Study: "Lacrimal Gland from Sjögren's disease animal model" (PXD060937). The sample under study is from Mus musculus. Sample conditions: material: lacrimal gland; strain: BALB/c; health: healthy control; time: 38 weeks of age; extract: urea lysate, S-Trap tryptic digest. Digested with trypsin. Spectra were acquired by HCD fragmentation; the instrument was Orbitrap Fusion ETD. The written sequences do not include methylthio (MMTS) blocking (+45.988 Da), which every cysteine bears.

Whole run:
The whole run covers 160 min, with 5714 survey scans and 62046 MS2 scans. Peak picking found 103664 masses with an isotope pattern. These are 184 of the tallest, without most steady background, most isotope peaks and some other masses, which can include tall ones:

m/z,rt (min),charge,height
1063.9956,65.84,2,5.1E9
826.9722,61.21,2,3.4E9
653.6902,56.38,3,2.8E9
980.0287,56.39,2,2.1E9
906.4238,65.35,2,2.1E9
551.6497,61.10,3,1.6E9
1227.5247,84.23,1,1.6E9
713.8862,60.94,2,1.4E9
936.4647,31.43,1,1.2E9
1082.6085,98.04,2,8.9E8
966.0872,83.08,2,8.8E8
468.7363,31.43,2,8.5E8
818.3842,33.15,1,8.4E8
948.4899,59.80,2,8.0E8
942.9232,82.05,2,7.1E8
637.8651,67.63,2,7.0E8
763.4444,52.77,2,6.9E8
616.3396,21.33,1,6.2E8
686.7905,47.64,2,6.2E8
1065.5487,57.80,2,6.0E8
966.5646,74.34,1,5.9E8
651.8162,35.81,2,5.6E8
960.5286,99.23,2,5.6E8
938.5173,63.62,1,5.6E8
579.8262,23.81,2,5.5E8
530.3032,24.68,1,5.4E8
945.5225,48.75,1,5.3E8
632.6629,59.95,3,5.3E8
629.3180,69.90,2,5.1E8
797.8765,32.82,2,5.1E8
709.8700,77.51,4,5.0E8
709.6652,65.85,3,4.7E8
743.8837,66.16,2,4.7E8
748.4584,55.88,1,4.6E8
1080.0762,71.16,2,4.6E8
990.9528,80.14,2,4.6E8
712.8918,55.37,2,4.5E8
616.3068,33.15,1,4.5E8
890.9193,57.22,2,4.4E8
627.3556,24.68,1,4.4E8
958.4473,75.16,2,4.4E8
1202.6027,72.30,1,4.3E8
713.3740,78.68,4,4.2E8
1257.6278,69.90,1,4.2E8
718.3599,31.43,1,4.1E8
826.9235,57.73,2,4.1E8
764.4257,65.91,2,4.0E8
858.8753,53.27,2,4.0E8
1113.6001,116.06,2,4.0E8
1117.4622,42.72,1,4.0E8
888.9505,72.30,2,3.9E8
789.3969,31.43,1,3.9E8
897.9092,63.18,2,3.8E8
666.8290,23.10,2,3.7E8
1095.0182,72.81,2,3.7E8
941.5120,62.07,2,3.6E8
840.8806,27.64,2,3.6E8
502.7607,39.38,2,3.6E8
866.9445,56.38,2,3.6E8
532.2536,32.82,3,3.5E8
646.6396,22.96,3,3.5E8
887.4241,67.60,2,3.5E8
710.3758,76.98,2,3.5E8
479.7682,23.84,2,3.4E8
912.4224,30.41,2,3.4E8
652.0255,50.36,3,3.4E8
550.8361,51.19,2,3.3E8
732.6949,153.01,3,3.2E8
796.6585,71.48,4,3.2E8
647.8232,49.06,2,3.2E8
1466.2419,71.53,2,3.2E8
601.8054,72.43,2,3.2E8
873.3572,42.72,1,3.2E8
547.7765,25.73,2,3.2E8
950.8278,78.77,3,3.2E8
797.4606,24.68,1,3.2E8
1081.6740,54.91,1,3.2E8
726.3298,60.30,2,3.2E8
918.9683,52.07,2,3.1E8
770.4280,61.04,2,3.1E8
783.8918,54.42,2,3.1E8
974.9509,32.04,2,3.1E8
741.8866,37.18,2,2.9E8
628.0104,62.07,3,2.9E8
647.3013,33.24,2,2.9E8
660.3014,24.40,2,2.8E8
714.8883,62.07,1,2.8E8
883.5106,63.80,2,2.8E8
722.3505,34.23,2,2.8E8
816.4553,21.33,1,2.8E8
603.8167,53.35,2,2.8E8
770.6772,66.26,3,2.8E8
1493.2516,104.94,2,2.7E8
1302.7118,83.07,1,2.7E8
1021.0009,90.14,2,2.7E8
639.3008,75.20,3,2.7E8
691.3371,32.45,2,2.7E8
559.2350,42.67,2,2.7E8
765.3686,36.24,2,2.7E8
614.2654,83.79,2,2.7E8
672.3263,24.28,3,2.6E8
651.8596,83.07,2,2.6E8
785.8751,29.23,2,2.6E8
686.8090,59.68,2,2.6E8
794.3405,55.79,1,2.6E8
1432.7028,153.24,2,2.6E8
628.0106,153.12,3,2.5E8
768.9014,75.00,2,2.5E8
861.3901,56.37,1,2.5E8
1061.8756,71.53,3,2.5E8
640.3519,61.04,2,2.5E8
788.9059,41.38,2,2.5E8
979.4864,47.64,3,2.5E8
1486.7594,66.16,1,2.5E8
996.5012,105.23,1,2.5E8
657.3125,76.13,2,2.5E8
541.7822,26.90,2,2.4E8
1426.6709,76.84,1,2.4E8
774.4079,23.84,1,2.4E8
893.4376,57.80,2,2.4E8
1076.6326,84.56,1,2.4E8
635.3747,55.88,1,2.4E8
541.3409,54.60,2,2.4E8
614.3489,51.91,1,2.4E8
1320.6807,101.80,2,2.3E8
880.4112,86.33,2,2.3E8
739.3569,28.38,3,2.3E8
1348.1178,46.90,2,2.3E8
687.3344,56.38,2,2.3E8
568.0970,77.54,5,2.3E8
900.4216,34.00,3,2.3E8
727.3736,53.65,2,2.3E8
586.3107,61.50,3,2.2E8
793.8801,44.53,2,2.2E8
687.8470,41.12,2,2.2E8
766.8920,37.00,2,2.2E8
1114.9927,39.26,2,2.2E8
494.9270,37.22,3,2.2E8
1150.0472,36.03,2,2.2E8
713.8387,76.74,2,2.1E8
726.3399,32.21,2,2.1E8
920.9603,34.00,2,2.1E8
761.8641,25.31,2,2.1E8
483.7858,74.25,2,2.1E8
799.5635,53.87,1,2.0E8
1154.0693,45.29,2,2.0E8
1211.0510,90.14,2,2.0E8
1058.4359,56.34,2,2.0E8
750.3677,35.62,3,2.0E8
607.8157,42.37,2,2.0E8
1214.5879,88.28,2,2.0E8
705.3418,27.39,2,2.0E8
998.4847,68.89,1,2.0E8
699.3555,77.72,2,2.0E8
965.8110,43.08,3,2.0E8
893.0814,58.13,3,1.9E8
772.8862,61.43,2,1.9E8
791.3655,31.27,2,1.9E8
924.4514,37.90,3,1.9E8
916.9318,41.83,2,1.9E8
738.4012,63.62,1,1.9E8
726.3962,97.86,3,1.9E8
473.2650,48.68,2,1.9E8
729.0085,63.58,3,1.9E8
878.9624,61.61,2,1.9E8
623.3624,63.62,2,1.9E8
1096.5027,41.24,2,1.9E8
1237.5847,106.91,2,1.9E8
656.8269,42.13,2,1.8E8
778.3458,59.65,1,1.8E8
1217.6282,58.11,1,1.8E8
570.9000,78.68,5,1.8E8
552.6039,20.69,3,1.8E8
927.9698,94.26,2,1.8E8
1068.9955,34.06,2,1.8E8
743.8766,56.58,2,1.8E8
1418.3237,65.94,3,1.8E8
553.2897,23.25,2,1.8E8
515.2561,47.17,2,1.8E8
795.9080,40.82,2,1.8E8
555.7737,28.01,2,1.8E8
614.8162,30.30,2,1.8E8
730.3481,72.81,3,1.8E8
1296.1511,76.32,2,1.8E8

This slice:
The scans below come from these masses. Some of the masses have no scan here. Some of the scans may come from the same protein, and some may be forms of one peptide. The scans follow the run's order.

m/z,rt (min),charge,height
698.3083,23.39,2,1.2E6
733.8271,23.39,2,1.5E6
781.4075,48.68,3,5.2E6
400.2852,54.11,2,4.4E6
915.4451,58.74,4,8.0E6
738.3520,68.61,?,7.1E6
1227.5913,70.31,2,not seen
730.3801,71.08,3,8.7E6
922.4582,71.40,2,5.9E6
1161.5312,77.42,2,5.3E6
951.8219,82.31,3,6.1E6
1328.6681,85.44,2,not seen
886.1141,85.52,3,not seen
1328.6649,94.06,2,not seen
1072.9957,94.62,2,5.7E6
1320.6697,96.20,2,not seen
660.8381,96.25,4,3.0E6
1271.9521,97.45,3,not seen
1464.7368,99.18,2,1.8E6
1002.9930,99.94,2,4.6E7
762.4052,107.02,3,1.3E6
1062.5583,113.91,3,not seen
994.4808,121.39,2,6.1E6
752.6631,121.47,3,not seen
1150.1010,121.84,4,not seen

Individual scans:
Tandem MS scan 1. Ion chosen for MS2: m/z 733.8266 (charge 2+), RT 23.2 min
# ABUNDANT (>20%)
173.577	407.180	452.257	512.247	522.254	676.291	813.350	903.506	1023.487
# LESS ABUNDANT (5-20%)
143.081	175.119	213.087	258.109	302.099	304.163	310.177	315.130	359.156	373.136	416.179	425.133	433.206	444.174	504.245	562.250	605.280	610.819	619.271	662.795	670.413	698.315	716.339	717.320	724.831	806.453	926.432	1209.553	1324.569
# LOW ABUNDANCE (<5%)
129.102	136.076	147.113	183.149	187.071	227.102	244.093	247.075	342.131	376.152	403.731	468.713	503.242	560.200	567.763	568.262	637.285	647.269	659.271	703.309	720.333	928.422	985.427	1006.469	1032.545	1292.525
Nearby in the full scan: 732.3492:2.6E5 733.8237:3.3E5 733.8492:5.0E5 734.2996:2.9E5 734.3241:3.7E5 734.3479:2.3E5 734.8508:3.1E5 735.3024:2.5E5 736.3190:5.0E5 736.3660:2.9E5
Proposed peptide: AADGEPLHNEEER
How sure: confident
Alternatives: n/a
What each peak is: 175.119 [y(1) +R]; 304.163 [y(2) +E]; 433.206 [y(3) +E]; 562.250 [y(4) +E]; 676.291 [y(5) +N]; 813.350 [y(6) +H]; 407.180 [y(6)²⁺]; 926.432 [y(7) +L]; 1023.487 [y(8) +P]; 512.247 [y(8)²⁺]; 1209.553 [y(10) +GE]; 605.280 [y(10)²⁺]; 1324.569 [y(11) +D]; 662.795 [y(11)²⁺]; 698.315 [y(12)²⁺ +A]; 143.081 [b(2) +AA]; 258.109 [b(3) +D]; 315.130 [b(4) +G]; 444.174 [b(5) +E]; 1292.525 [b(12)]; 416.179 [y(3)-NH3]; 659.271 [y(5)-NH3]; 1006.469 [y(8)-NH3]; 503.242 [y(8)-H2O²⁺]; 567.763 [y(9)-H2O²⁺]; 568.262 [y(9)-NH3²⁺]; 724.831 [precursor-H2O²⁺]; 187.071 [internal AD]; 227.102 [internal EP]; 244.093 [internal NE]; 302.099 [internal DGE]; 373.136 [internal NEE]; 720.333 [internal PLHNEE]

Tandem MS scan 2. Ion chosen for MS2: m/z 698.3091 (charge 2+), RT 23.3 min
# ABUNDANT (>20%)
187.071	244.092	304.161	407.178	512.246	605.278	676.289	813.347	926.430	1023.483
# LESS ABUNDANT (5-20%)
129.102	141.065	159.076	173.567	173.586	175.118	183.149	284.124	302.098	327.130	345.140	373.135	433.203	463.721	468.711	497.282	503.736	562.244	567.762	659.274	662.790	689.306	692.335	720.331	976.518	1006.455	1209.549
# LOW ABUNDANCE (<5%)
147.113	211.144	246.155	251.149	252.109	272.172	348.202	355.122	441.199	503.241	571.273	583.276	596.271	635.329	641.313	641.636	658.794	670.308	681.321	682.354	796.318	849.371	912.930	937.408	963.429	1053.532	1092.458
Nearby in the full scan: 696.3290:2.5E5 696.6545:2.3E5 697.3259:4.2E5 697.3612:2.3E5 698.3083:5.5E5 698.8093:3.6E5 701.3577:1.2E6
Against scan 1, the neutral mass is about 71.04 Da lighter. The two peak together, so the shorter may have broken off the longer in the ion source. Shared peaks include that scan's y(6), y(6)²⁺, y(7), y(8), y(8)²⁺, y(10), y(10)²⁺ and y(11)²⁺. Shifted by that mass: scan 1's b(3) to 187.071 (b(2) here), b(4) to 244.092 (b(3) here), b(5) to 373.135 (b(4) here).
Proposed peptide: ADGEPLHNEEER
How sure: confident
Alternatives: n/a
What each peak is: 175.118 [y(1) +R]; 304.161 [y(2) +E]; 433.203 [y(3) +E]; 562.244 [y(4) +E]; 676.289 [y(5) +N]; 813.347 [y(6) +H]; 407.178 [y(6)²⁺]; 926.430 [y(7) +L]; 463.721 [y(7)²⁺]; 1023.483 [y(8) +P]; 512.246 [y(8)²⁺]; 1209.549 [y(10) +GE]; 605.278 [y(10)²⁺]; 662.790 [y(11)²⁺ +D]; 187.071 [b(2) +AD]; 244.092 [b(3) +G]; 373.135 [b(4) +E]; 583.276 [b(6) +PL]; 720.331 [b(7) +H]; 1092.458 [b(10) +NEE]; 796.318 [y(6)-NH3]; 1006.455 [y(8)-NH3]; 503.241 [y(8)-H2O²⁺]; 503.736 [y(8)-NH3²⁺]; 567.762 [y(9)-H2O²⁺]; 596.271 [y(10)-H2O²⁺]; 355.122 [b(4)-H2O]; 159.076 [a(2)]; 345.140 [a(4)]; 692.335 [a(7)]; 689.306 [precursor-H2O²⁺]; 183.149 [internal PL-CO]; 211.144 [internal PL]; 251.149 [internal LH]; 252.109 [internal HN]; 284.124 [internal GEP]; 302.098 [internal DGE]; 348.202 [internal PLH]

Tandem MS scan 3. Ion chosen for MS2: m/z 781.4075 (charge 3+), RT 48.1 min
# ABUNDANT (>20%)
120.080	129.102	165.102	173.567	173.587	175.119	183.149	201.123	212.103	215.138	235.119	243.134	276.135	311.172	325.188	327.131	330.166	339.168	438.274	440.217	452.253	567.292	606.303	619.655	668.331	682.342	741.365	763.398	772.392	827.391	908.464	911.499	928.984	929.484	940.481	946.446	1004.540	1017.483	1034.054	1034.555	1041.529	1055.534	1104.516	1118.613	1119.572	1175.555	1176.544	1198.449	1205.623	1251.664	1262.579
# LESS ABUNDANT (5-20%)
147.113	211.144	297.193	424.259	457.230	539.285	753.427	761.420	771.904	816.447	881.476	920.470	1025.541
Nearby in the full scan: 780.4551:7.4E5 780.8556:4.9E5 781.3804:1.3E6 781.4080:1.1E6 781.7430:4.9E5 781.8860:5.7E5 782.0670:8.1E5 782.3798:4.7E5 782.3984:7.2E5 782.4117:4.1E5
Proposed peptide: FQPLPHENKPLTLSSYQTNK
How sure: probable
Alternatives: n/a
What each peak is: 147.113 [y(1) +K]; 827.391 [y(7)]; 940.481 [y(8) +L]; 1041.529 [y(9) +T]; 1251.664 [y(11) +PL]; 928.984 [y(16)²⁺]; 1034.054 [y(18)²⁺ +PL]; 276.135 [b(2) +FQ]; 129.102 [y(1)-H2O]; 920.470 [y(16)-NH3²⁺]; 1025.541 [y(18)-NH3²⁺]; 946.446 [b(8)-NH3]; 606.303 [internal PHENK]; 120.080 [imm F]; 929.484 [y(16)²⁺ iso1]; 1034.555 [y(18)²⁺ iso1]

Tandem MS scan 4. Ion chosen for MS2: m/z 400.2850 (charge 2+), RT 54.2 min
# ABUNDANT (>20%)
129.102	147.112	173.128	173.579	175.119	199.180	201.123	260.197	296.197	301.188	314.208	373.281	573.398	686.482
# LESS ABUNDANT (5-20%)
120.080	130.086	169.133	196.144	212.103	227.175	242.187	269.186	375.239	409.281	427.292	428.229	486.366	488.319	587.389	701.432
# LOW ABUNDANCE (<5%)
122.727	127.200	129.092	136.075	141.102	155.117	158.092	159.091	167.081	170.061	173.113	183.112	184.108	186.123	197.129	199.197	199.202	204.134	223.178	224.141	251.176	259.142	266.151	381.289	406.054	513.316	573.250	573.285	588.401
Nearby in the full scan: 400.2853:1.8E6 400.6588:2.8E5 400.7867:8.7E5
Proposed peptide: ILSILLK
How sure: unlikely
Alternatives: IISLLLK [unlikely]; ILSLLIK [unlikely]; ILSLLLK [unlikely]
These differ only by I and L, which have the same mass.
What each peak is (first sequence): 147.112 [y(1) +K]; 260.197 [y(2) +L]; 373.281 [y(3) +L]; 486.366 [y(4) +I]; 573.398 [y(5) +S]; 686.482 [y(6) +L]; 227.175 [b(2) +IL]; 314.208 [b(3) +S]; 427.292 [b(4) +I]; 129.102 [y(1)-H2O]; 130.086 [y(1)-NH3]; 242.187 [y(2)-H2O]; 296.197 [b(3)-H2O]; 409.281 [b(4)-H2O]; 199.180 [a(2)]; 173.128 [internal LS-CO]; 183.112 [internal LS-H2O]; 201.123 [internal LS]

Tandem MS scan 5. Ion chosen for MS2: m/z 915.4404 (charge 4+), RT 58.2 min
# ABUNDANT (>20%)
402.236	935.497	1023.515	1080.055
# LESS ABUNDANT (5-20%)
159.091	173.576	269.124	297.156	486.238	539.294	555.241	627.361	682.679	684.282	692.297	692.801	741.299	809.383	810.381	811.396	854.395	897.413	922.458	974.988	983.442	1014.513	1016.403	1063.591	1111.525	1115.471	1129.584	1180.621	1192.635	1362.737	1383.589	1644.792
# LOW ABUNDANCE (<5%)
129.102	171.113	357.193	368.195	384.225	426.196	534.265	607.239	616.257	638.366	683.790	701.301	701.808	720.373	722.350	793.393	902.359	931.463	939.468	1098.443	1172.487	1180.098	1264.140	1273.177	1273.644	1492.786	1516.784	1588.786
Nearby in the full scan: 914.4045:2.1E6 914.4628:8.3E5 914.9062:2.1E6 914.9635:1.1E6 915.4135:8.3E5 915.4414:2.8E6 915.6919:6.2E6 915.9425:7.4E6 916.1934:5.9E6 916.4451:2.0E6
Proposed peptide: VAWEDGDENVGQTVIPAQEEEGIEKPAEVHPTGK
How sure: confident
Alternatives: n/a
What each peak is: 402.236 [y(4)]; 539.294 [y(5) +H]; 638.366 [y(6) +V]; 935.497 [y(9) +PAE]; 1063.591 [y(10) +K]; 1192.635 [y(11) +E]; 1362.737 [y(13) +GI]; 939.468 [y(17)²⁺]; 974.988 [y(18)²⁺ +A]; 1023.515 [y(19)²⁺ +P]; 682.679 [y(19)³⁺]; 1080.055 [y(20)²⁺ +I]; 720.373 [y(20)³⁺]; 1129.584 [y(21)²⁺ +V]; 171.113 [b(2) +VA]; 357.193 [b(3) +W]; 486.238 [b(4) +E]; 902.359 [b(8)]; 1016.403 [b(9) +N]; 1115.471 [b(10) +V]; 1172.487 [b(11) +G]; 129.102 [y(1)-H2O]; 384.225 [y(4)-H2O]; 1014.513 [y(19)-H2O²⁺]; 1264.140 [y(24)-NH3²⁺]; 1098.443 [b(10)-NH3]; 1383.589 [b(13)-H2O]; 297.156 [internal PAQ]; 534.265 [internal PAEVH]; 555.241 [internal PAQEE]; 684.282 [internal PAQEEE]; 159.091 [imm W]

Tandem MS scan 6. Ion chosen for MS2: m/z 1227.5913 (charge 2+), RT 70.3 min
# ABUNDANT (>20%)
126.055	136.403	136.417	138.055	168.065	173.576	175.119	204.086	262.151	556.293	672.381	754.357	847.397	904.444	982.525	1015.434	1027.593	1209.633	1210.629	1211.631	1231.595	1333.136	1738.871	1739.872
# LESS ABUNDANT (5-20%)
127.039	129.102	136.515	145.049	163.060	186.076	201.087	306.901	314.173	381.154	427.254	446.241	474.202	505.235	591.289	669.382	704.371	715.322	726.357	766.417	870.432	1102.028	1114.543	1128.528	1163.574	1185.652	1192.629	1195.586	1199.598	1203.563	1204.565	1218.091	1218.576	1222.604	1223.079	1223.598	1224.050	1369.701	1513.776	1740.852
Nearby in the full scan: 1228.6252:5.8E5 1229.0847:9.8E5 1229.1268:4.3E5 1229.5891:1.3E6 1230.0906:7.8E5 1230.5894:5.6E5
Proposed peptide: EGVTEAGAPQGSSAPPLPCVLSPSR as its M+1 isotope
How sure: likely
Alternatives: n/a
What each peak is: 175.119 [y(1) +R]; 262.151 [y(2) +S]; 446.241 [y(4) +SP]; 904.444 [y(8)]; 1211.631 [y(11) +PPL]; 1369.701 [y(13) +SA]; 1513.776 [y(15) +GS]; 1738.871 [y(17) +PQ]; 715.322 [b(8)]; 1218.091 [precursor-H2O²⁺]; 1218.576 [precursor-NH3²⁺]; 1739.872 [y(17) iso1]

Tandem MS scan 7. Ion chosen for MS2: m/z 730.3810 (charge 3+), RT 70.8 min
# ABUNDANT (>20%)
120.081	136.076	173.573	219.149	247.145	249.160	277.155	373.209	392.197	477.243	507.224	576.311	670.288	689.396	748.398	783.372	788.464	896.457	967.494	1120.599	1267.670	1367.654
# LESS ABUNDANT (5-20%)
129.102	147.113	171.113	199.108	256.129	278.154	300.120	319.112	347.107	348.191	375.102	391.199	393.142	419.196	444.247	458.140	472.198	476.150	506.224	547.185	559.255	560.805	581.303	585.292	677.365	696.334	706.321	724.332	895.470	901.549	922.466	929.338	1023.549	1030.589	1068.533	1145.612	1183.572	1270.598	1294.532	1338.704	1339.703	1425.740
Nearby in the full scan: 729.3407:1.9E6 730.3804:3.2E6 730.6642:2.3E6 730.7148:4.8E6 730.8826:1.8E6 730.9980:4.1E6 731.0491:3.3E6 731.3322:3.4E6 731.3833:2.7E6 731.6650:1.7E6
Proposed peptide: VFVPTGYSAFPSEILHAPEK
How sure: confident
Alternatives: n/a
What each peak is: 147.113 [y(1) +K]; 373.209 [y(3) +PE]; 444.247 [y(4) +A]; 581.303 [y(5) +H]; 1023.549 [y(9)]; 1120.599 [y(10) +P]; 560.805 [y(10)²⁺]; 1267.670 [y(11) +F]; 1338.704 [y(12) +A]; 1425.740 [y(13) +S]; 247.145 [b(2) +VF]; 922.466 [b(9)]; 129.102 [y(1)-H2O]; 677.365 [y(6)-NH3]; 219.149 [a(2)]; 256.129 [internal PTG]; 419.196 [internal PTGY]; 506.224 [internal PTGYS]; 120.081 [imm F]; 136.076 [imm Y]; 1339.703 [y(12) iso1]

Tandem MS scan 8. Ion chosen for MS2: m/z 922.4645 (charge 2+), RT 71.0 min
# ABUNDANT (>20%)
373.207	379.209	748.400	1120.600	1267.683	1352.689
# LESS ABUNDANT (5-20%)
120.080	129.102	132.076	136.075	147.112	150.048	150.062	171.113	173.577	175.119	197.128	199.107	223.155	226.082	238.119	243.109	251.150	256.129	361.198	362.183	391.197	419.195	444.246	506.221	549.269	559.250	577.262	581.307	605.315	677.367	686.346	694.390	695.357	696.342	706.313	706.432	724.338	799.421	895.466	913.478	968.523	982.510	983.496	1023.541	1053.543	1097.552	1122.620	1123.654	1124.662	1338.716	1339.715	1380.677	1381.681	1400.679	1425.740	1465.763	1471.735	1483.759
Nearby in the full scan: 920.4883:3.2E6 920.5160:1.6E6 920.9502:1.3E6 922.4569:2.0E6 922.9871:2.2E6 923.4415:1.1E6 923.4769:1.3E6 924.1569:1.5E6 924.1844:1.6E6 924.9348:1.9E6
Relative to scan 7, the neutral mass is about 345.21 Da lighter. Shared peaks include scan 7's y(3), y(4), y(5), y(9), y(10), y(11), y(12) and y(13). Shifted by that mass: that scan's b(9) to 577.262 (b(6) here).
Proposed peptide: PTGYSAFPSEILHAPEK
How sure: confident
Alternatives: n/a
What each peak is: 147.112 [y(1) +K]; 373.207 [y(3) +PE]; 444.246 [y(4) +A]; 581.307 [y(5) +H]; 694.390 [y(6) +L]; 1023.541 [y(9) +SEI]; 1120.600 [y(10) +P]; 1267.683 [y(11) +F]; 1338.716 [y(12) +A]; 1425.740 [y(13) +S]; 199.107 [b(2) +PT]; 256.129 [b(3) +G]; 419.195 [b(4) +Y]; 506.221 [b(5) +S]; 577.262 [b(6) +A]; 724.338 [b(7) +F]; 1400.679 [b(13)]; 1471.735 [b(14) +A]; 129.102 [y(1)-H2O]; 677.367 [y(6)-NH3]; 238.119 [b(3)-H2O]; 559.250 [b(6)-H2O]; 706.313 [b(7)-H2O]; 171.113 [a(2)]; 391.197 [a(4)]; 549.269 [a(6)]; 223.155 [internal LH-CO]; 251.150 [internal LH]; 120.080 [imm F]; 136.075 [imm Y]; 1339.715 [y(12) iso1]

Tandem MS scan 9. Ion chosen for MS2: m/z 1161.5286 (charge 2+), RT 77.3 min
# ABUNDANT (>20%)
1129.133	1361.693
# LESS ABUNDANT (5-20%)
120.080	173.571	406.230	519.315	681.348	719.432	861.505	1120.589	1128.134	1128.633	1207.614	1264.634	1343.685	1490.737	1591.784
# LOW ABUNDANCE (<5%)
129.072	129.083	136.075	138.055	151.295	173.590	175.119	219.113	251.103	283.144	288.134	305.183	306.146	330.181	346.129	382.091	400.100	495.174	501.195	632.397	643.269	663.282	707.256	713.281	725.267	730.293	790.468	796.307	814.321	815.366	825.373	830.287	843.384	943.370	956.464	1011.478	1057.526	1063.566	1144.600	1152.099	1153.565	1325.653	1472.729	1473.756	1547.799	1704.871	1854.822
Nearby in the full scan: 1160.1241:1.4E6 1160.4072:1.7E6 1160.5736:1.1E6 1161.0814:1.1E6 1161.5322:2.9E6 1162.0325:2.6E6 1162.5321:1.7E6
Proposed peptide: FASYCLTEPGSGSDAASLLTSAK
How sure: confident
Alternatives: n/a
What each peak is: 305.183 [y(3) +SAK]; 406.230 [y(4) +T]; 519.315 [y(5) +L]; 632.397 [y(6) +L]; 719.432 [y(7) +S]; 790.468 [y(8) +A]; 861.505 [y(9) +A]; 1063.566 [y(11) +SD]; 1120.589 [y(12) +G]; 1207.614 [y(13) +S]; 1264.634 [y(14) +G]; 1361.693 [y(15) +P]; 681.348 [y(15)²⁺]; 1490.737 [y(16) +E]; 1591.784 [y(17) +T]; 1704.871 [y(18) +L]; 219.113 [b(2) +FA]; 306.146 [b(3) +S]; 1343.685 [y(15)-H2O]; 1472.729 [y(16)-H2O]; 288.134 [b(3)-H2O]; 713.281 [b(6)-H2O]; 814.321 [b(7)-H2O]; 943.370 [b(8)-H2O]; 251.103 [internal SY]; 382.091 [internal SYC-H2O]; 400.100 [internal SYC]; 501.195 [internal PGSGSD]; 120.080 [imm F]; 136.075 [imm Y]

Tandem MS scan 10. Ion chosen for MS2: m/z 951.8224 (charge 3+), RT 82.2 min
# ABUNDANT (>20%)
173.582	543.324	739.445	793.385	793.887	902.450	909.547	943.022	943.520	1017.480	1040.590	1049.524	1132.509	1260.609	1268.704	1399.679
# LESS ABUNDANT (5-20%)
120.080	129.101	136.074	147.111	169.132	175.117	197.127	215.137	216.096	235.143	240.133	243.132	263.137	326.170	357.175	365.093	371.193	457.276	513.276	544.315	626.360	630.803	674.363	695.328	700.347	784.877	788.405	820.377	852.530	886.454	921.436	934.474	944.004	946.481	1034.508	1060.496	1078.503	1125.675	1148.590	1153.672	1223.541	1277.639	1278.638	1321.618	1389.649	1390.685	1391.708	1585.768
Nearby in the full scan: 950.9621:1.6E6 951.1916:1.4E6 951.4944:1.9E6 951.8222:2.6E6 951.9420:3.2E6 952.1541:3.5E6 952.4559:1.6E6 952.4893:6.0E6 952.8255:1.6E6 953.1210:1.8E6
Proposed peptide: GRDLAILLGMLDPVEKDDNNMPVTAR
How sure: confident
Alternatives: n/a
What each peak is: 175.117 [y(1) +R]; 543.324 [y(5)]; 674.363 [y(6) +M]; 788.405 [y(7) +N]; 902.450 [y(8) +N]; 1017.480 [y(9) +D]; 1132.509 [y(10) +D]; 1260.609 [y(11) +K]; 630.803 [y(11)²⁺]; 1389.649 [y(12) +E]; 695.328 [y(12)²⁺]; 1585.768 [y(14) +PV]; 793.385 [y(14)²⁺]; 513.276 [b(5)]; 626.360 [b(6) +I]; 739.445 [b(7) +L]; 852.530 [b(8) +L]; 909.547 [b(9) +G]; 1040.590 [b(10) +M]; 1153.672 [b(11) +L]; 1268.704 [b(12) +D]; 784.877 [y(14)-NH3²⁺]; 1125.675 [a(11)]; 169.132 [internal PV-CO]; 197.127 [internal PV]; 326.170 [internal LDP]; 793.887 [y(14)²⁺ iso1]

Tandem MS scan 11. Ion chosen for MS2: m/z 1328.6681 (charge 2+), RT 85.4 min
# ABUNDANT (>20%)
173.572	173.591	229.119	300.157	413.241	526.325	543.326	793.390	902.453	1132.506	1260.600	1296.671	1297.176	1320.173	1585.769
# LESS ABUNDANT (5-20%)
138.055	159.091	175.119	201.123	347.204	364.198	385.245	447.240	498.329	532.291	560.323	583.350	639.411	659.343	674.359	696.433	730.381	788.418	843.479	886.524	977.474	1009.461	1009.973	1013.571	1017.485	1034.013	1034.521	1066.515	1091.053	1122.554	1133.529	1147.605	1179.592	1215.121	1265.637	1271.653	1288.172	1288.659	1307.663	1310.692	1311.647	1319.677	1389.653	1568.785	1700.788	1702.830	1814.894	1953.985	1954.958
Relative to scan 10, the neutral mass is about 197.12 Da lighter. Shared peaks include that scan's y(7), y(8), y(9), y(10), y(11), y(12), y(14) and y(14)²⁺. Moved by the same mass: scan 10's b(10) to 843.479 (b(8) here).
Proposed peptide: DLAILLGM(ox)LDPVEKDDNNMPVTAR
How sure: confident
Alternatives: n/a
What each peak is: 175.119 [y(1) +R]; 347.204 [y(3) +TA]; 543.326 [y(5) +PV]; 674.359 [y(6) +M]; 788.418 [y(7) +N]; 902.453 [y(8) +N]; 1017.485 [y(9) +D]; 1132.506 [y(10) +D]; 1260.600 [y(11) +K]; 1389.653 [y(12) +E]; 1585.769 [y(14) +PV]; 793.390 [y(14)²⁺]; 1700.788 [y(15) +D]; 1009.461 [y(18)²⁺ +GM(ox)L]; 1122.554 [y(20)²⁺ +LL]; 229.119 [b(2) +DL]; 300.157 [b(3) +A]; 413.241 [b(4) +I]; 526.325 [b(5) +L]; 639.411 [b(6) +L]; 696.433 [b(7) +G]; 843.479 [b(8) +M(ox)]; 977.474 [y(18)-CH4SO²⁺]; 201.123 [a(2)]; 385.245 [a(4)]; 498.329 [a(5)]; 1296.671 [precursor-CH4SO²⁺]; 1319.677 [precursor-H2O²⁺]; 1320.173 [precursor-NH3²⁺]; 1297.176 [precursor-CH4SO²⁺ iso1]

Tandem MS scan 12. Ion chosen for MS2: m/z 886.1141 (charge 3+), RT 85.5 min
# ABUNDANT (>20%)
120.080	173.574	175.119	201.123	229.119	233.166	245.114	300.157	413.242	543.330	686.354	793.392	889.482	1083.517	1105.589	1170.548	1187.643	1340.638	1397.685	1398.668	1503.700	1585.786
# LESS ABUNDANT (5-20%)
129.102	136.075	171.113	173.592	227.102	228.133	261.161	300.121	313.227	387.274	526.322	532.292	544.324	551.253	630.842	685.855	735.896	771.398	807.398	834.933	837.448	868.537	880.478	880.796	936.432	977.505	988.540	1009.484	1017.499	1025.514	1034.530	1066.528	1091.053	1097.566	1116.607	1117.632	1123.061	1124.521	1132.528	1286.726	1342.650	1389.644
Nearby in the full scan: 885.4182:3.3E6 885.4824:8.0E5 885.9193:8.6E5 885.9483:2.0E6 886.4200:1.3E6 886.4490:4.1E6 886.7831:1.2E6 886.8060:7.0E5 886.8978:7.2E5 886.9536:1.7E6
Same neutral mass as scan 11, at another charge and at about the same time. The peaks in common include that scan's y(1), y(5), y(9), y(10), y(12), y(14), y(14)²⁺ and y(18)²⁺.
Proposed peptide: DLAILLGM(ox)LDPVEKDDNNMPVTAR
How sure: probable
Alternatives: n/a
What each peak is: 175.119 [y(1) +R]; 543.330 [y(5)]; 1017.499 [y(9)]; 1132.528 [y(10) +D]; 1389.644 [y(12) +EK]; 1585.786 [y(14) +PV]; 793.392 [y(14)²⁺]; 1009.484 [y(18)²⁺]; 229.119 [b(2) +DL]; 300.157 [b(3) +A]; 413.242 [b(4) +I]; 526.322 [b(5) +L]; 771.398 [y(7)-NH3]; 201.123 [a(2)]

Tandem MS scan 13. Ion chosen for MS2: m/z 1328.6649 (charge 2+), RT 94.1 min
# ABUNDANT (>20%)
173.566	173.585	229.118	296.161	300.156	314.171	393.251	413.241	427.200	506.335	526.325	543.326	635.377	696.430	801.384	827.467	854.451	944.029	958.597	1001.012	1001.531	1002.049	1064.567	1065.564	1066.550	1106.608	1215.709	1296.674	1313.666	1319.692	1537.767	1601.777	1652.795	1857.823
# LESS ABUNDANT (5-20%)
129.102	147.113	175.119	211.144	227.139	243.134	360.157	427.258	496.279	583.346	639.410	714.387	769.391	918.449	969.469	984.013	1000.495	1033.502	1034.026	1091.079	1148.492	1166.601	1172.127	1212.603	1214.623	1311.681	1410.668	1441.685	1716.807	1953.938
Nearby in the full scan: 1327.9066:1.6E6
The same neutral mass as scan 12, at another charge, but 9 min later. A modification may sit on another residue here, which would move the fragments between the two sites. Shared peaks include that scan's b(2), b(3), b(4), b(5), y(1) and y(5).
Proposed peptide: DLAILLGMLDPVEKDDNNM(ox)PVTAR
How sure: confident
Alternatives: n/a
What each peak is: 175.119 [y(1) +R]; 543.326 [y(5)]; 918.449 [y(8) +NNM(ox)]; 1148.492 [y(10) +DD]; 1601.777 [y(14)]; 801.384 [y(14)²⁺]; 1214.623 [y(22)²⁺]; 229.118 [b(2) +DL]; 300.156 [b(3) +A]; 413.241 [b(4) +I]; 526.325 [b(5) +L]; 639.410 [b(6) +L]; 696.430 [b(7) +G]; 827.467 [b(8) +M]; 854.451 [y(8)-CH4SO]; 1212.603 [y(11)-CH4SO]; 1537.767 [y(14)-CH4SO]; 769.391 [y(14)-CH4SO²⁺]; 1652.795 [y(15)-CH4SO]; 1953.938 [y(18)-CH4SO]; 1296.674 [precursor-CH4SO²⁺]; 360.157 [internal MLD]

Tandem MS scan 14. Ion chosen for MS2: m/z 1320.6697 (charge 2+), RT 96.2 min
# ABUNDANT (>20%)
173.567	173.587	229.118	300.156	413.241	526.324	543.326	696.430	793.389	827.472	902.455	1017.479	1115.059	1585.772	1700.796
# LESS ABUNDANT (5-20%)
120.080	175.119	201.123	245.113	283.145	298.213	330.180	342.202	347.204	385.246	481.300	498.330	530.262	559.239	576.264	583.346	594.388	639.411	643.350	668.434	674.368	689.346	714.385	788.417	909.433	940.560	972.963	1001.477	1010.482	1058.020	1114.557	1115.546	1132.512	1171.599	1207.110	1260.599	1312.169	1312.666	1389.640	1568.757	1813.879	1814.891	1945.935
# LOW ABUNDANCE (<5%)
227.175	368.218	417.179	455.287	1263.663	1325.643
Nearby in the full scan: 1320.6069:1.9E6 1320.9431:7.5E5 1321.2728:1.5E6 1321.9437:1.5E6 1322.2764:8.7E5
Against scan 13, the neutral mass is about 15.99 Da lighter. Shared peaks include that scan's b(3), b(4), b(5), b(6), b(7), b(8), y(1) and y(5). Moved by the same mass, divided by the ion's charge: scan 13's y(8) to 902.455, y(10) to 1132.512, y(14) to 1585.772, y(14)²⁺ to 793.389.
Proposed peptide: DLAILLGMLDPVEKDDNNMPVTAR
How sure: confident
Alternatives: n/a
What each peak is: 175.119 [y(1) +R]; 347.204 [y(3) +TA]; 543.326 [y(5) +PV]; 674.368 [y(6) +M]; 788.417 [y(7) +N]; 902.455 [y(8) +N]; 1017.479 [y(9) +D]; 1132.512 [y(10) +D]; 1260.599 [y(11) +K]; 1389.640 [y(12) +E]; 1585.772 [y(14) +PV]; 793.389 [y(14)²⁺]; 1700.796 [y(15) +D]; 1813.879 [y(16) +L]; 972.963 [y(17)²⁺ +M]; 1001.477 [y(18)²⁺ +G]; 1058.020 [y(19)²⁺ +L]; 1114.557 [y(20)²⁺ +L]; 229.118 [b(2) +DL]; 300.156 [b(3) +A]; 413.241 [b(4) +I]; 526.324 [b(5) +L]; 639.411 [b(6) +L]; 696.430 [b(7) +G]; 827.472 [b(8) +M]; 940.560 [b(9) +L]; 330.180 [y(3)-NH3]; 1568.757 [y(14)-NH3]; 201.123 [a(2)]; 385.246 [a(4)]; 498.330 [a(5)]; 668.434 [a(7)]; 1312.169 [precursor-NH3²⁺]; 227.175 [internal IL]; 298.213 [internal LAI]; 417.179 [internal GMLD]; 1115.059 [y(20)²⁺ iso1]; 1312.666 [precursor-NH3²⁺ iso1]; 1814.891 [y(16) iso1]

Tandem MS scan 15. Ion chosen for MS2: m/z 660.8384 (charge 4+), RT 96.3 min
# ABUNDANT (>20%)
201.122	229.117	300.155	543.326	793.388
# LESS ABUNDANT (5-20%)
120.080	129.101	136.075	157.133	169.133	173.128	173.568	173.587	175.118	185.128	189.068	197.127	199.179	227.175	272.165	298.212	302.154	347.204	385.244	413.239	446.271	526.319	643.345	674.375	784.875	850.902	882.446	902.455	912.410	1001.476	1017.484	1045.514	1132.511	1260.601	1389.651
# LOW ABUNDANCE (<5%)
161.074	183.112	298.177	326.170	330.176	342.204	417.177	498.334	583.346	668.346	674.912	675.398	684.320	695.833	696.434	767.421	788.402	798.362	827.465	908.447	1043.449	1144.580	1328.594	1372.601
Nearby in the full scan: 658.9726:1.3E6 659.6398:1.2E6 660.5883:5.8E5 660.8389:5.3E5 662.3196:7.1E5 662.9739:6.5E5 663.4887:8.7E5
The same neutral mass as scan 14, in a different charge state and at about the same time. The peaks in common include scan 14's y(7), y(8), y(9), y(10), y(11), y(12), y(14)²⁺ and y(18)²⁺.
Proposed peptide: DLAILLGMLDPVEKDDNNMPVTAR
How sure: confident
Alternatives: n/a
What each peak is: 175.118 [y(1) +R]; 347.204 [y(3) +TA]; 446.271 [y(4) +V]; 543.326 [y(5) +P]; 272.165 [y(5)²⁺]; 674.375 [y(6) +M]; 788.402 [y(7) +N]; 902.455 [y(8) +N]; 1017.484 [y(9) +D]; 1132.511 [y(10) +D]; 1260.601 [y(11) +K]; 1389.651 [y(12) +E]; 793.388 [y(14)²⁺ +PV]; 850.902 [y(15)²⁺ +D]; 1001.476 [y(18)²⁺ +GML]; 229.117 [b(2) +DL]; 300.155 [b(3) +A]; 413.239 [b(4) +I]; 526.319 [b(5) +L]; 696.434 [b(7) +LG]; 827.465 [b(8) +M]; 330.176 [y(3)-NH3]; 1372.601 [y(12)-NH3]; 784.875 [y(14)-NH3²⁺]; 201.122 [a(2)]; 385.244 [a(4)]; 157.133 [internal LA-CO]; 161.074 [internal GM-CO]; 169.133 [internal PV-CO]; 185.128 [internal LA]; 189.068 [internal GM]; 197.127 [internal PV]; 199.179 [internal IL-CO]; 227.175 [internal IL]; 298.177 [internal PVT]; 298.212 [internal LAI]; 302.154 [internal LGM]; 326.170 [internal LDP]; 417.177 [internal GMLD]; 684.320 [internal PVEKDD]

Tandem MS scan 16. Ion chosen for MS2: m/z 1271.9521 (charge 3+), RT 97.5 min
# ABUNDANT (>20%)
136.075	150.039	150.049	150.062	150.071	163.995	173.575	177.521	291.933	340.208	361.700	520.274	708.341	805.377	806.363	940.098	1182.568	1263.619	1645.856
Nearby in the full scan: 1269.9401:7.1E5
Proposed peptide: unassigned

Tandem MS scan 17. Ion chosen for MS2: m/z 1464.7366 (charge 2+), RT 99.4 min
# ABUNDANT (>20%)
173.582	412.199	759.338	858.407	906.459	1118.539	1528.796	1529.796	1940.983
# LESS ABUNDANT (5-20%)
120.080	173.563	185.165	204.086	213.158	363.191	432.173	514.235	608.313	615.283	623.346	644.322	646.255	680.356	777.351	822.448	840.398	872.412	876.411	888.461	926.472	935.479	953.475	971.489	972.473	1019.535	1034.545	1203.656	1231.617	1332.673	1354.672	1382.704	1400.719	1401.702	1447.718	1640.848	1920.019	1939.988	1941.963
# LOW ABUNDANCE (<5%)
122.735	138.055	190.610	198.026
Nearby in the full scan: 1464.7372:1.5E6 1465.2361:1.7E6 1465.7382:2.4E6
Proposed peptide: LVGSTADMTLPWQPVTLPDPEGFLTDK
How sure: probable
Alternatives: n/a
What each peak is: 363.191 [y(3) +TDK]; 623.346 [y(5) +FL]; 680.356 [y(6) +G]; 906.459 [y(8) +PE]; 1118.539 [y(10) +PD]; 1231.617 [y(11) +L]; 1332.673 [y(12) +T]; 1528.796 [y(14) +PV]; 1939.988 [y(17) +PWQ]; 213.158 [b(2) +LV]; 644.322 [b(7)]; 876.411 [b(9) +MT]; 888.461 [y(8)-H2O]; 858.407 [b(9)-H2O]; 971.489 [b(10)-H2O]; 1382.704 [b(13)-H2O]; 185.165 [a(2)]; 412.199 [internal PWQ]; 120.080 [imm F]; 1529.796 [y(14) iso1]; 1940.983 [y(17) iso1]

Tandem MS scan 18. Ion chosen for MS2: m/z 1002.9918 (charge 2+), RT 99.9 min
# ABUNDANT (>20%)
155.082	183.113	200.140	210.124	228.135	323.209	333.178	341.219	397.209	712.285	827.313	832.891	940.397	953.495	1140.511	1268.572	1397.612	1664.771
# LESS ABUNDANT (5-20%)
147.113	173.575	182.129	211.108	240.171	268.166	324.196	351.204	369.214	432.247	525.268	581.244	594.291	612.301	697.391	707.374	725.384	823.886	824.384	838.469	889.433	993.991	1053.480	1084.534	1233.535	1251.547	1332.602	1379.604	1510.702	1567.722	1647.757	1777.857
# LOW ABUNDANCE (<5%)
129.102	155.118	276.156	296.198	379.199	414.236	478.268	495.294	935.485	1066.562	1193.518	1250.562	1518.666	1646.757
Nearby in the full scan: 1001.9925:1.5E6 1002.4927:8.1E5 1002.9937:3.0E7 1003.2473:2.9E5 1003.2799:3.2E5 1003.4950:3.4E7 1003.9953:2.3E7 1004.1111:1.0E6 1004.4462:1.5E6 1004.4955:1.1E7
Proposed peptide: QVIPGLEQSLLDMCVGEK
How sure: confident
Alternatives: n/a
What each peak is: 147.113 [y(1) +K]; 276.156 [y(2) +E]; 333.178 [y(3) +G]; 432.247 [y(4) +V]; 581.244 [y(5) +C]; 712.285 [y(6) +M]; 827.313 [y(7) +D]; 940.397 [y(8) +L]; 1053.480 [y(9) +L]; 1140.511 [y(10) +S]; 1268.572 [y(11) +Q]; 1397.612 [y(12) +E]; 1510.702 [y(13) +L]; 1567.722 [y(14) +G]; 1664.771 [y(15) +P]; 832.891 [y(15)²⁺]; 1777.857 [y(16) +I]; 889.433 [y(16)²⁺]; 228.135 [b(2) +QV]; 341.219 [b(3) +I]; 495.294 [b(5) +PG]; 129.102 [y(1)-H2O]; 414.236 [y(4)-H2O]; 1250.562 [y(11)-H2O]; 1251.547 [y(11)-NH3]; 1379.604 [y(12)-H2O]; 1646.757 [y(15)-H2O]; 1647.757 [y(15)-NH3]; 823.886 [y(15)-H2O²⁺]; 824.384 [y(15)-NH3²⁺]; 210.124 [b(2)-H2O]; 211.108 [b(2)-NH3]; 323.209 [b(3)-H2O]; 324.196 [b(3)-NH3]; 478.268 [b(5)-NH3]; 935.485 [b(9)-NH3]; 200.140 [a(2)]; 993.991 [precursor-H2O²⁺]; 155.082 [internal PG]; 268.166 [internal IPG]; 397.209 [internal PGLE]; 525.268 [internal PGLEQ]; 612.301 [internal PGLEQS]

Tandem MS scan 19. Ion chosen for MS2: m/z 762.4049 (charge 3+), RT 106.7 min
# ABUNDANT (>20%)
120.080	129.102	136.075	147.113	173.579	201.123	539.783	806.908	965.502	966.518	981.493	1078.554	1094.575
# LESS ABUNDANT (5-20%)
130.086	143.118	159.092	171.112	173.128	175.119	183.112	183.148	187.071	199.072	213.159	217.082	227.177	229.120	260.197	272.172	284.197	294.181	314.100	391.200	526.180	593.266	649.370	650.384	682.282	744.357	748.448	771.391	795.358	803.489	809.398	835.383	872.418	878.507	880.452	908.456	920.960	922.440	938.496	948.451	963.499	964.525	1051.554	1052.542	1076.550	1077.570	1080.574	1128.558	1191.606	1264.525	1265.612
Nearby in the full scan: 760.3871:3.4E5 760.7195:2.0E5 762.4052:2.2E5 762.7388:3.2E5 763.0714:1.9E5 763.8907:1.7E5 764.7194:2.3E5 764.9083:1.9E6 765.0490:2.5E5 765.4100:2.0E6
Proposed peptide: IGLLDHVTNDIESDINYLLK
How sure: confident
Alternatives: n/a
What each peak is: 147.113 [y(1) +K]; 260.197 [y(2) +L]; 650.384 [y(5) +NYL]; 878.507 [y(7) +DI]; 1094.575 [y(9) +ES]; 171.112 [b(2) +IG]; 284.197 [b(3) +L]; 649.370 [b(6) +LDH]; 748.448 [b(7) +V]; 1078.554 [b(10) +TND]; 539.783 [b(10)²⁺]; 129.102 [y(1)-H2O]; 130.086 [y(1)-NH3]; 1076.550 [y(9)-H2O]; 1077.570 [y(19)-H2O²⁺]; 809.398 [b(15)-H2O²⁺]; 948.451 [b(17)-NH3²⁺]; 143.118 [a(2)]; 391.200 [internal INY]; 136.075 [imm Y]

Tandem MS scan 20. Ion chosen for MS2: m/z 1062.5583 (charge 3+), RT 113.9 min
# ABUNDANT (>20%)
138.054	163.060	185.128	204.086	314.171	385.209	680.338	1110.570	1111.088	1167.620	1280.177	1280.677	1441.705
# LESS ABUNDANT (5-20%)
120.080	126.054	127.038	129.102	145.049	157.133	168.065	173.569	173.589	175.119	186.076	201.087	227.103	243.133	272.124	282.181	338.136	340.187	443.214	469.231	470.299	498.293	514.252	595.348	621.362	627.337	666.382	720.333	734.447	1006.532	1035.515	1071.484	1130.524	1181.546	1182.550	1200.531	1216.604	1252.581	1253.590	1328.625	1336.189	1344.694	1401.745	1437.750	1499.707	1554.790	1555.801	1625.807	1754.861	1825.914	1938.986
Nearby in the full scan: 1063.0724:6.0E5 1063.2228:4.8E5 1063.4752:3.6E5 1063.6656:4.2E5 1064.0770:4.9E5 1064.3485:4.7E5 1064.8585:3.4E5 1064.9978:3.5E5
Proposed peptide: LAEALEPELPLALAEAILKEEFDTEFQR
How sure: confident
Alternatives: n/a
What each peak is: 175.119 [y(1) +R]; 680.338 [y(5)]; 1071.484 [y(8) +EFD]; 1200.531 [y(9) +E]; 1328.625 [y(10) +K]; 1441.705 [y(11) +L]; 1554.790 [y(12) +I]; 1625.807 [y(13) +A]; 1754.861 [y(14) +E]; 1825.914 [y(15) +A]; 1938.986 [y(16) +L]; 1110.570 [y(19)²⁺ +PLA]; 1280.177 [y(22)²⁺ +PEL]; 1344.694 [y(23)²⁺ +E]; 185.128 [b(2) +LA]; 314.171 [b(3) +E]; 385.209 [b(4) +A]; 498.293 [b(5) +L]; 627.337 [b(6) +E]; 1336.189 [y(23)-NH3²⁺]; 157.133 [a(2)]; 470.299 [a(5)]; 272.124 [internal AEA]; 282.181 [internal PLA]; 340.187 [internal LEP]; 443.214 [internal EALE]; 469.231 [internal LEPE]; 595.348 [internal PLALAE]; 621.362 [internal PELPLA]; 120.080 [imm F]; 1280.677 [y(22)²⁺ iso1]; 1555.801 [y(12) iso1]

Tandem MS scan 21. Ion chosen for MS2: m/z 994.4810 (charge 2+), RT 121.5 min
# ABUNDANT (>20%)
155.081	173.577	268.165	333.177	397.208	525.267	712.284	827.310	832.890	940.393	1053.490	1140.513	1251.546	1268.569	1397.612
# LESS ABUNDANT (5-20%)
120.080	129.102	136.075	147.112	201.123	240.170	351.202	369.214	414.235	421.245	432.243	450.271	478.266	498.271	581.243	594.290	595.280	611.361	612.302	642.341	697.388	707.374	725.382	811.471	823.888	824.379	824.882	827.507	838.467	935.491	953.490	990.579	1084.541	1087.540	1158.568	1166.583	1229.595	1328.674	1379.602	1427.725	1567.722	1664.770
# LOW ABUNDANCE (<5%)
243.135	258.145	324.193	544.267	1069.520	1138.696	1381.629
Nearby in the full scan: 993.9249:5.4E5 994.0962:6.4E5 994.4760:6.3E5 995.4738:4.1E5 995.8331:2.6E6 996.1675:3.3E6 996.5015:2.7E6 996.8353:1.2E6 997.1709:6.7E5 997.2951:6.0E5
Relative to scan 18, the neutral mass is about 17.02 Da lighter. Recurring here: scan 18's y(7), y(8), y(10), y(11), y(12), y(14), y(15) and y(15)²⁺. Moved by the same mass: that scan's b(3) to 324.193, b(5) to 478.266.
Proposed peptide: (pyro)-QVIPGLEQSLLDMCVGEK
How sure: confident
Alternatives: n/a
What each peak is: 147.112 [y(1) +K]; 333.177 [y(3) +GE]; 432.243 [y(4) +V]; 581.243 [y(5) +C]; 712.284 [y(6) +M]; 827.310 [y(7) +D]; 940.393 [y(8) +L]; 1140.513 [y(10) +SL]; 1268.569 [y(11) +Q]; 1397.612 [y(12) +E]; 1567.722 [y(14) +GL]; 1664.770 [y(15) +P]; 832.890 [y(15)²⁺]; 324.193 [b(3) +(pyro)-QVI]; 421.245 [b(4) +P]; 478.266 [b(5) +G]; 935.491 [b(9)]; 129.102 [y(1)-H2O]; 258.145 [y(2)-H2O]; 414.235 [y(4)-H2O]; 1251.546 [y(11)-NH3]; 1379.602 [y(12)-H2O]; 823.888 [y(15)-H2O²⁺]; 824.379 [y(15)-NH3²⁺]; 450.271 [a(5)]; 155.081 [internal PG]; 201.123 [internal SL]; 243.135 [internal LE]; 268.165 [internal IPG]; 397.208 [internal PGLE]; 525.267 [internal PGLEQ]; 612.302 [internal PGLEQS]; 824.882 [y(15)-NH3²⁺ iso1]

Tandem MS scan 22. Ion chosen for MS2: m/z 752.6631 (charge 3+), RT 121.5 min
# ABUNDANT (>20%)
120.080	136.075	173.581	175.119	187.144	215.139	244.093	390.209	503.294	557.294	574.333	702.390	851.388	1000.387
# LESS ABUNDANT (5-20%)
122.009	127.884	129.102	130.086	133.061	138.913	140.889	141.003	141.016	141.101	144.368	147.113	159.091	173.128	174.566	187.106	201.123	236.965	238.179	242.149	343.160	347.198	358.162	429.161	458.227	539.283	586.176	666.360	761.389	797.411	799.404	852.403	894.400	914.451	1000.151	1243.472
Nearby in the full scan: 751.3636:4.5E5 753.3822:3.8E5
Proposed peptide: TLDQVLEDVDQCCQALSQR
How sure: confident
Alternatives: n/a
What each peak is: 175.119 [y(1) +R]; 390.209 [y(3) +SQ]; 503.294 [y(4) +L]; 574.333 [y(5) +A]; 702.390 [y(6) +Q]; 851.388 [y(7) +C]; 1000.387 [y(8) +C]; 1243.472 [y(10) +DQ]; 215.139 [b(2) +TL]; 458.227 [b(4) +DQ]; 557.294 [b(5) +V]; 914.451 [b(8) +LED]; 539.283 [b(5)-H2O]; 187.144 [a(2)]; 173.128 [internal LS-CO]; 201.123 [internal LS]; 244.093 [internal DQ]; 343.160 [internal DQV]; 358.162 [internal LED]

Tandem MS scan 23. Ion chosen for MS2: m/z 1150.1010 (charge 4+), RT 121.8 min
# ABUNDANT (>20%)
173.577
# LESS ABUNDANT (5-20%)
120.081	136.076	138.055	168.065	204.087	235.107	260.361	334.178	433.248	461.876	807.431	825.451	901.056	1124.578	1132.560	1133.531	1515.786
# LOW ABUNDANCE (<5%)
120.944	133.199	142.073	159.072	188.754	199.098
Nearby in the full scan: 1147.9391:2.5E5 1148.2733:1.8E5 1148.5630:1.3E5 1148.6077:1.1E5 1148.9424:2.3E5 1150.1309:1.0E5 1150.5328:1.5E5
Proposed peptide: unidentified

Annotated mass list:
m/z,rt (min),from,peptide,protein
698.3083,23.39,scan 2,ADGEPLHNEEER,Ddrgk1
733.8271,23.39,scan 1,AADGEPLHNEEER,Ddrgk1
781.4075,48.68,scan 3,FQPLPHENKPLTLSSYQTNK,Cstb
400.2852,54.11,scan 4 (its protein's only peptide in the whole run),ILSILLK (only a guess),"Agtrap (or a close relative), if the peptide is right (rests on one peptide)"
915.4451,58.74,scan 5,VAWEDGDENVGQTVIPAQEEEGIEKPAEVHPTGK,Ddrgk1
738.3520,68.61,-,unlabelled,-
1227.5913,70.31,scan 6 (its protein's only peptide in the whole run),EGVTEAGAPQGSSAPPLPCVLSPSR as its M+1 isotope (uncertain),"Arfip1, if the peptide is right (rests on one peptide)"
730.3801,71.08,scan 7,VFVPTGYSAFPSEILHAPEK,Ephx1
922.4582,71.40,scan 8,PTGYSAFPSEILHAPEK,Ephx1
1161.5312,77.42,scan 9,FASYCLTEPGSGSDAASLLTSAK,Acad8
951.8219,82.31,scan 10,GRDLAILLGMLDPVEKDDNNMPVTAR,Prdx6
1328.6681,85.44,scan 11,DLAILLGM(ox)LDPVEKDDNNMPVTAR,Prdx6
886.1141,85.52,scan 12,DLAILLGM(ox)LDPVEKDDNNMPVTAR,Prdx6
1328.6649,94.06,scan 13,DLAILLGMLDPVEKDDNNM(ox)PVTAR,Prdx6
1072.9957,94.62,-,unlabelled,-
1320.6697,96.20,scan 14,DLAILLGMLDPVEKDDNNMPVTAR,Prdx6
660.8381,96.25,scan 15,DLAILLGMLDPVEKDDNNMPVTAR,Prdx6
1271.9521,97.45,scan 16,unlabelled,-
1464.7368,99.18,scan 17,LVGSTADMTLPWQPVTLPDPEGFLTDK,Irf3
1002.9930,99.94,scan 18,QVIPGLEQSLLDMCVGEK,Fkbp11
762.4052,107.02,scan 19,IGLLDHVTNDIESDINYLLK,Ace
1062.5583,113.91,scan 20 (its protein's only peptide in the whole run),LAEALEPELPLALAEAILKEEFDTEFQR,Selenoo (rests on one peptide)
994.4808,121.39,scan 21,(pyro)-QVIPGLEQSLLDMCVGEK,Fkbp11
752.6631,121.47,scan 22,TLDQVLEDVDQCCQALSQR,Mtx2
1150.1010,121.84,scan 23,unlabelled,-

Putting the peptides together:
- Scans 1, 2 and 5: 3 peptides of DDRGK domain-containing protein 1 (Ddrgk1, Q80WW9). These scans cover residues 30-42 and 84-117 of its 315 residues.
- Scans 7 and 8: 2 peptides of Epoxide hydrolase 1 (Ephx1, Q9D379). These scans cover residues 392-411 of its 455 residues.
- Scans 10, 11, 12, 13, 14 and 15: 2 peptides of Peroxiredoxin-6 (Prdx6, O08709). These scans cover residues 107-132 of its 224 residues.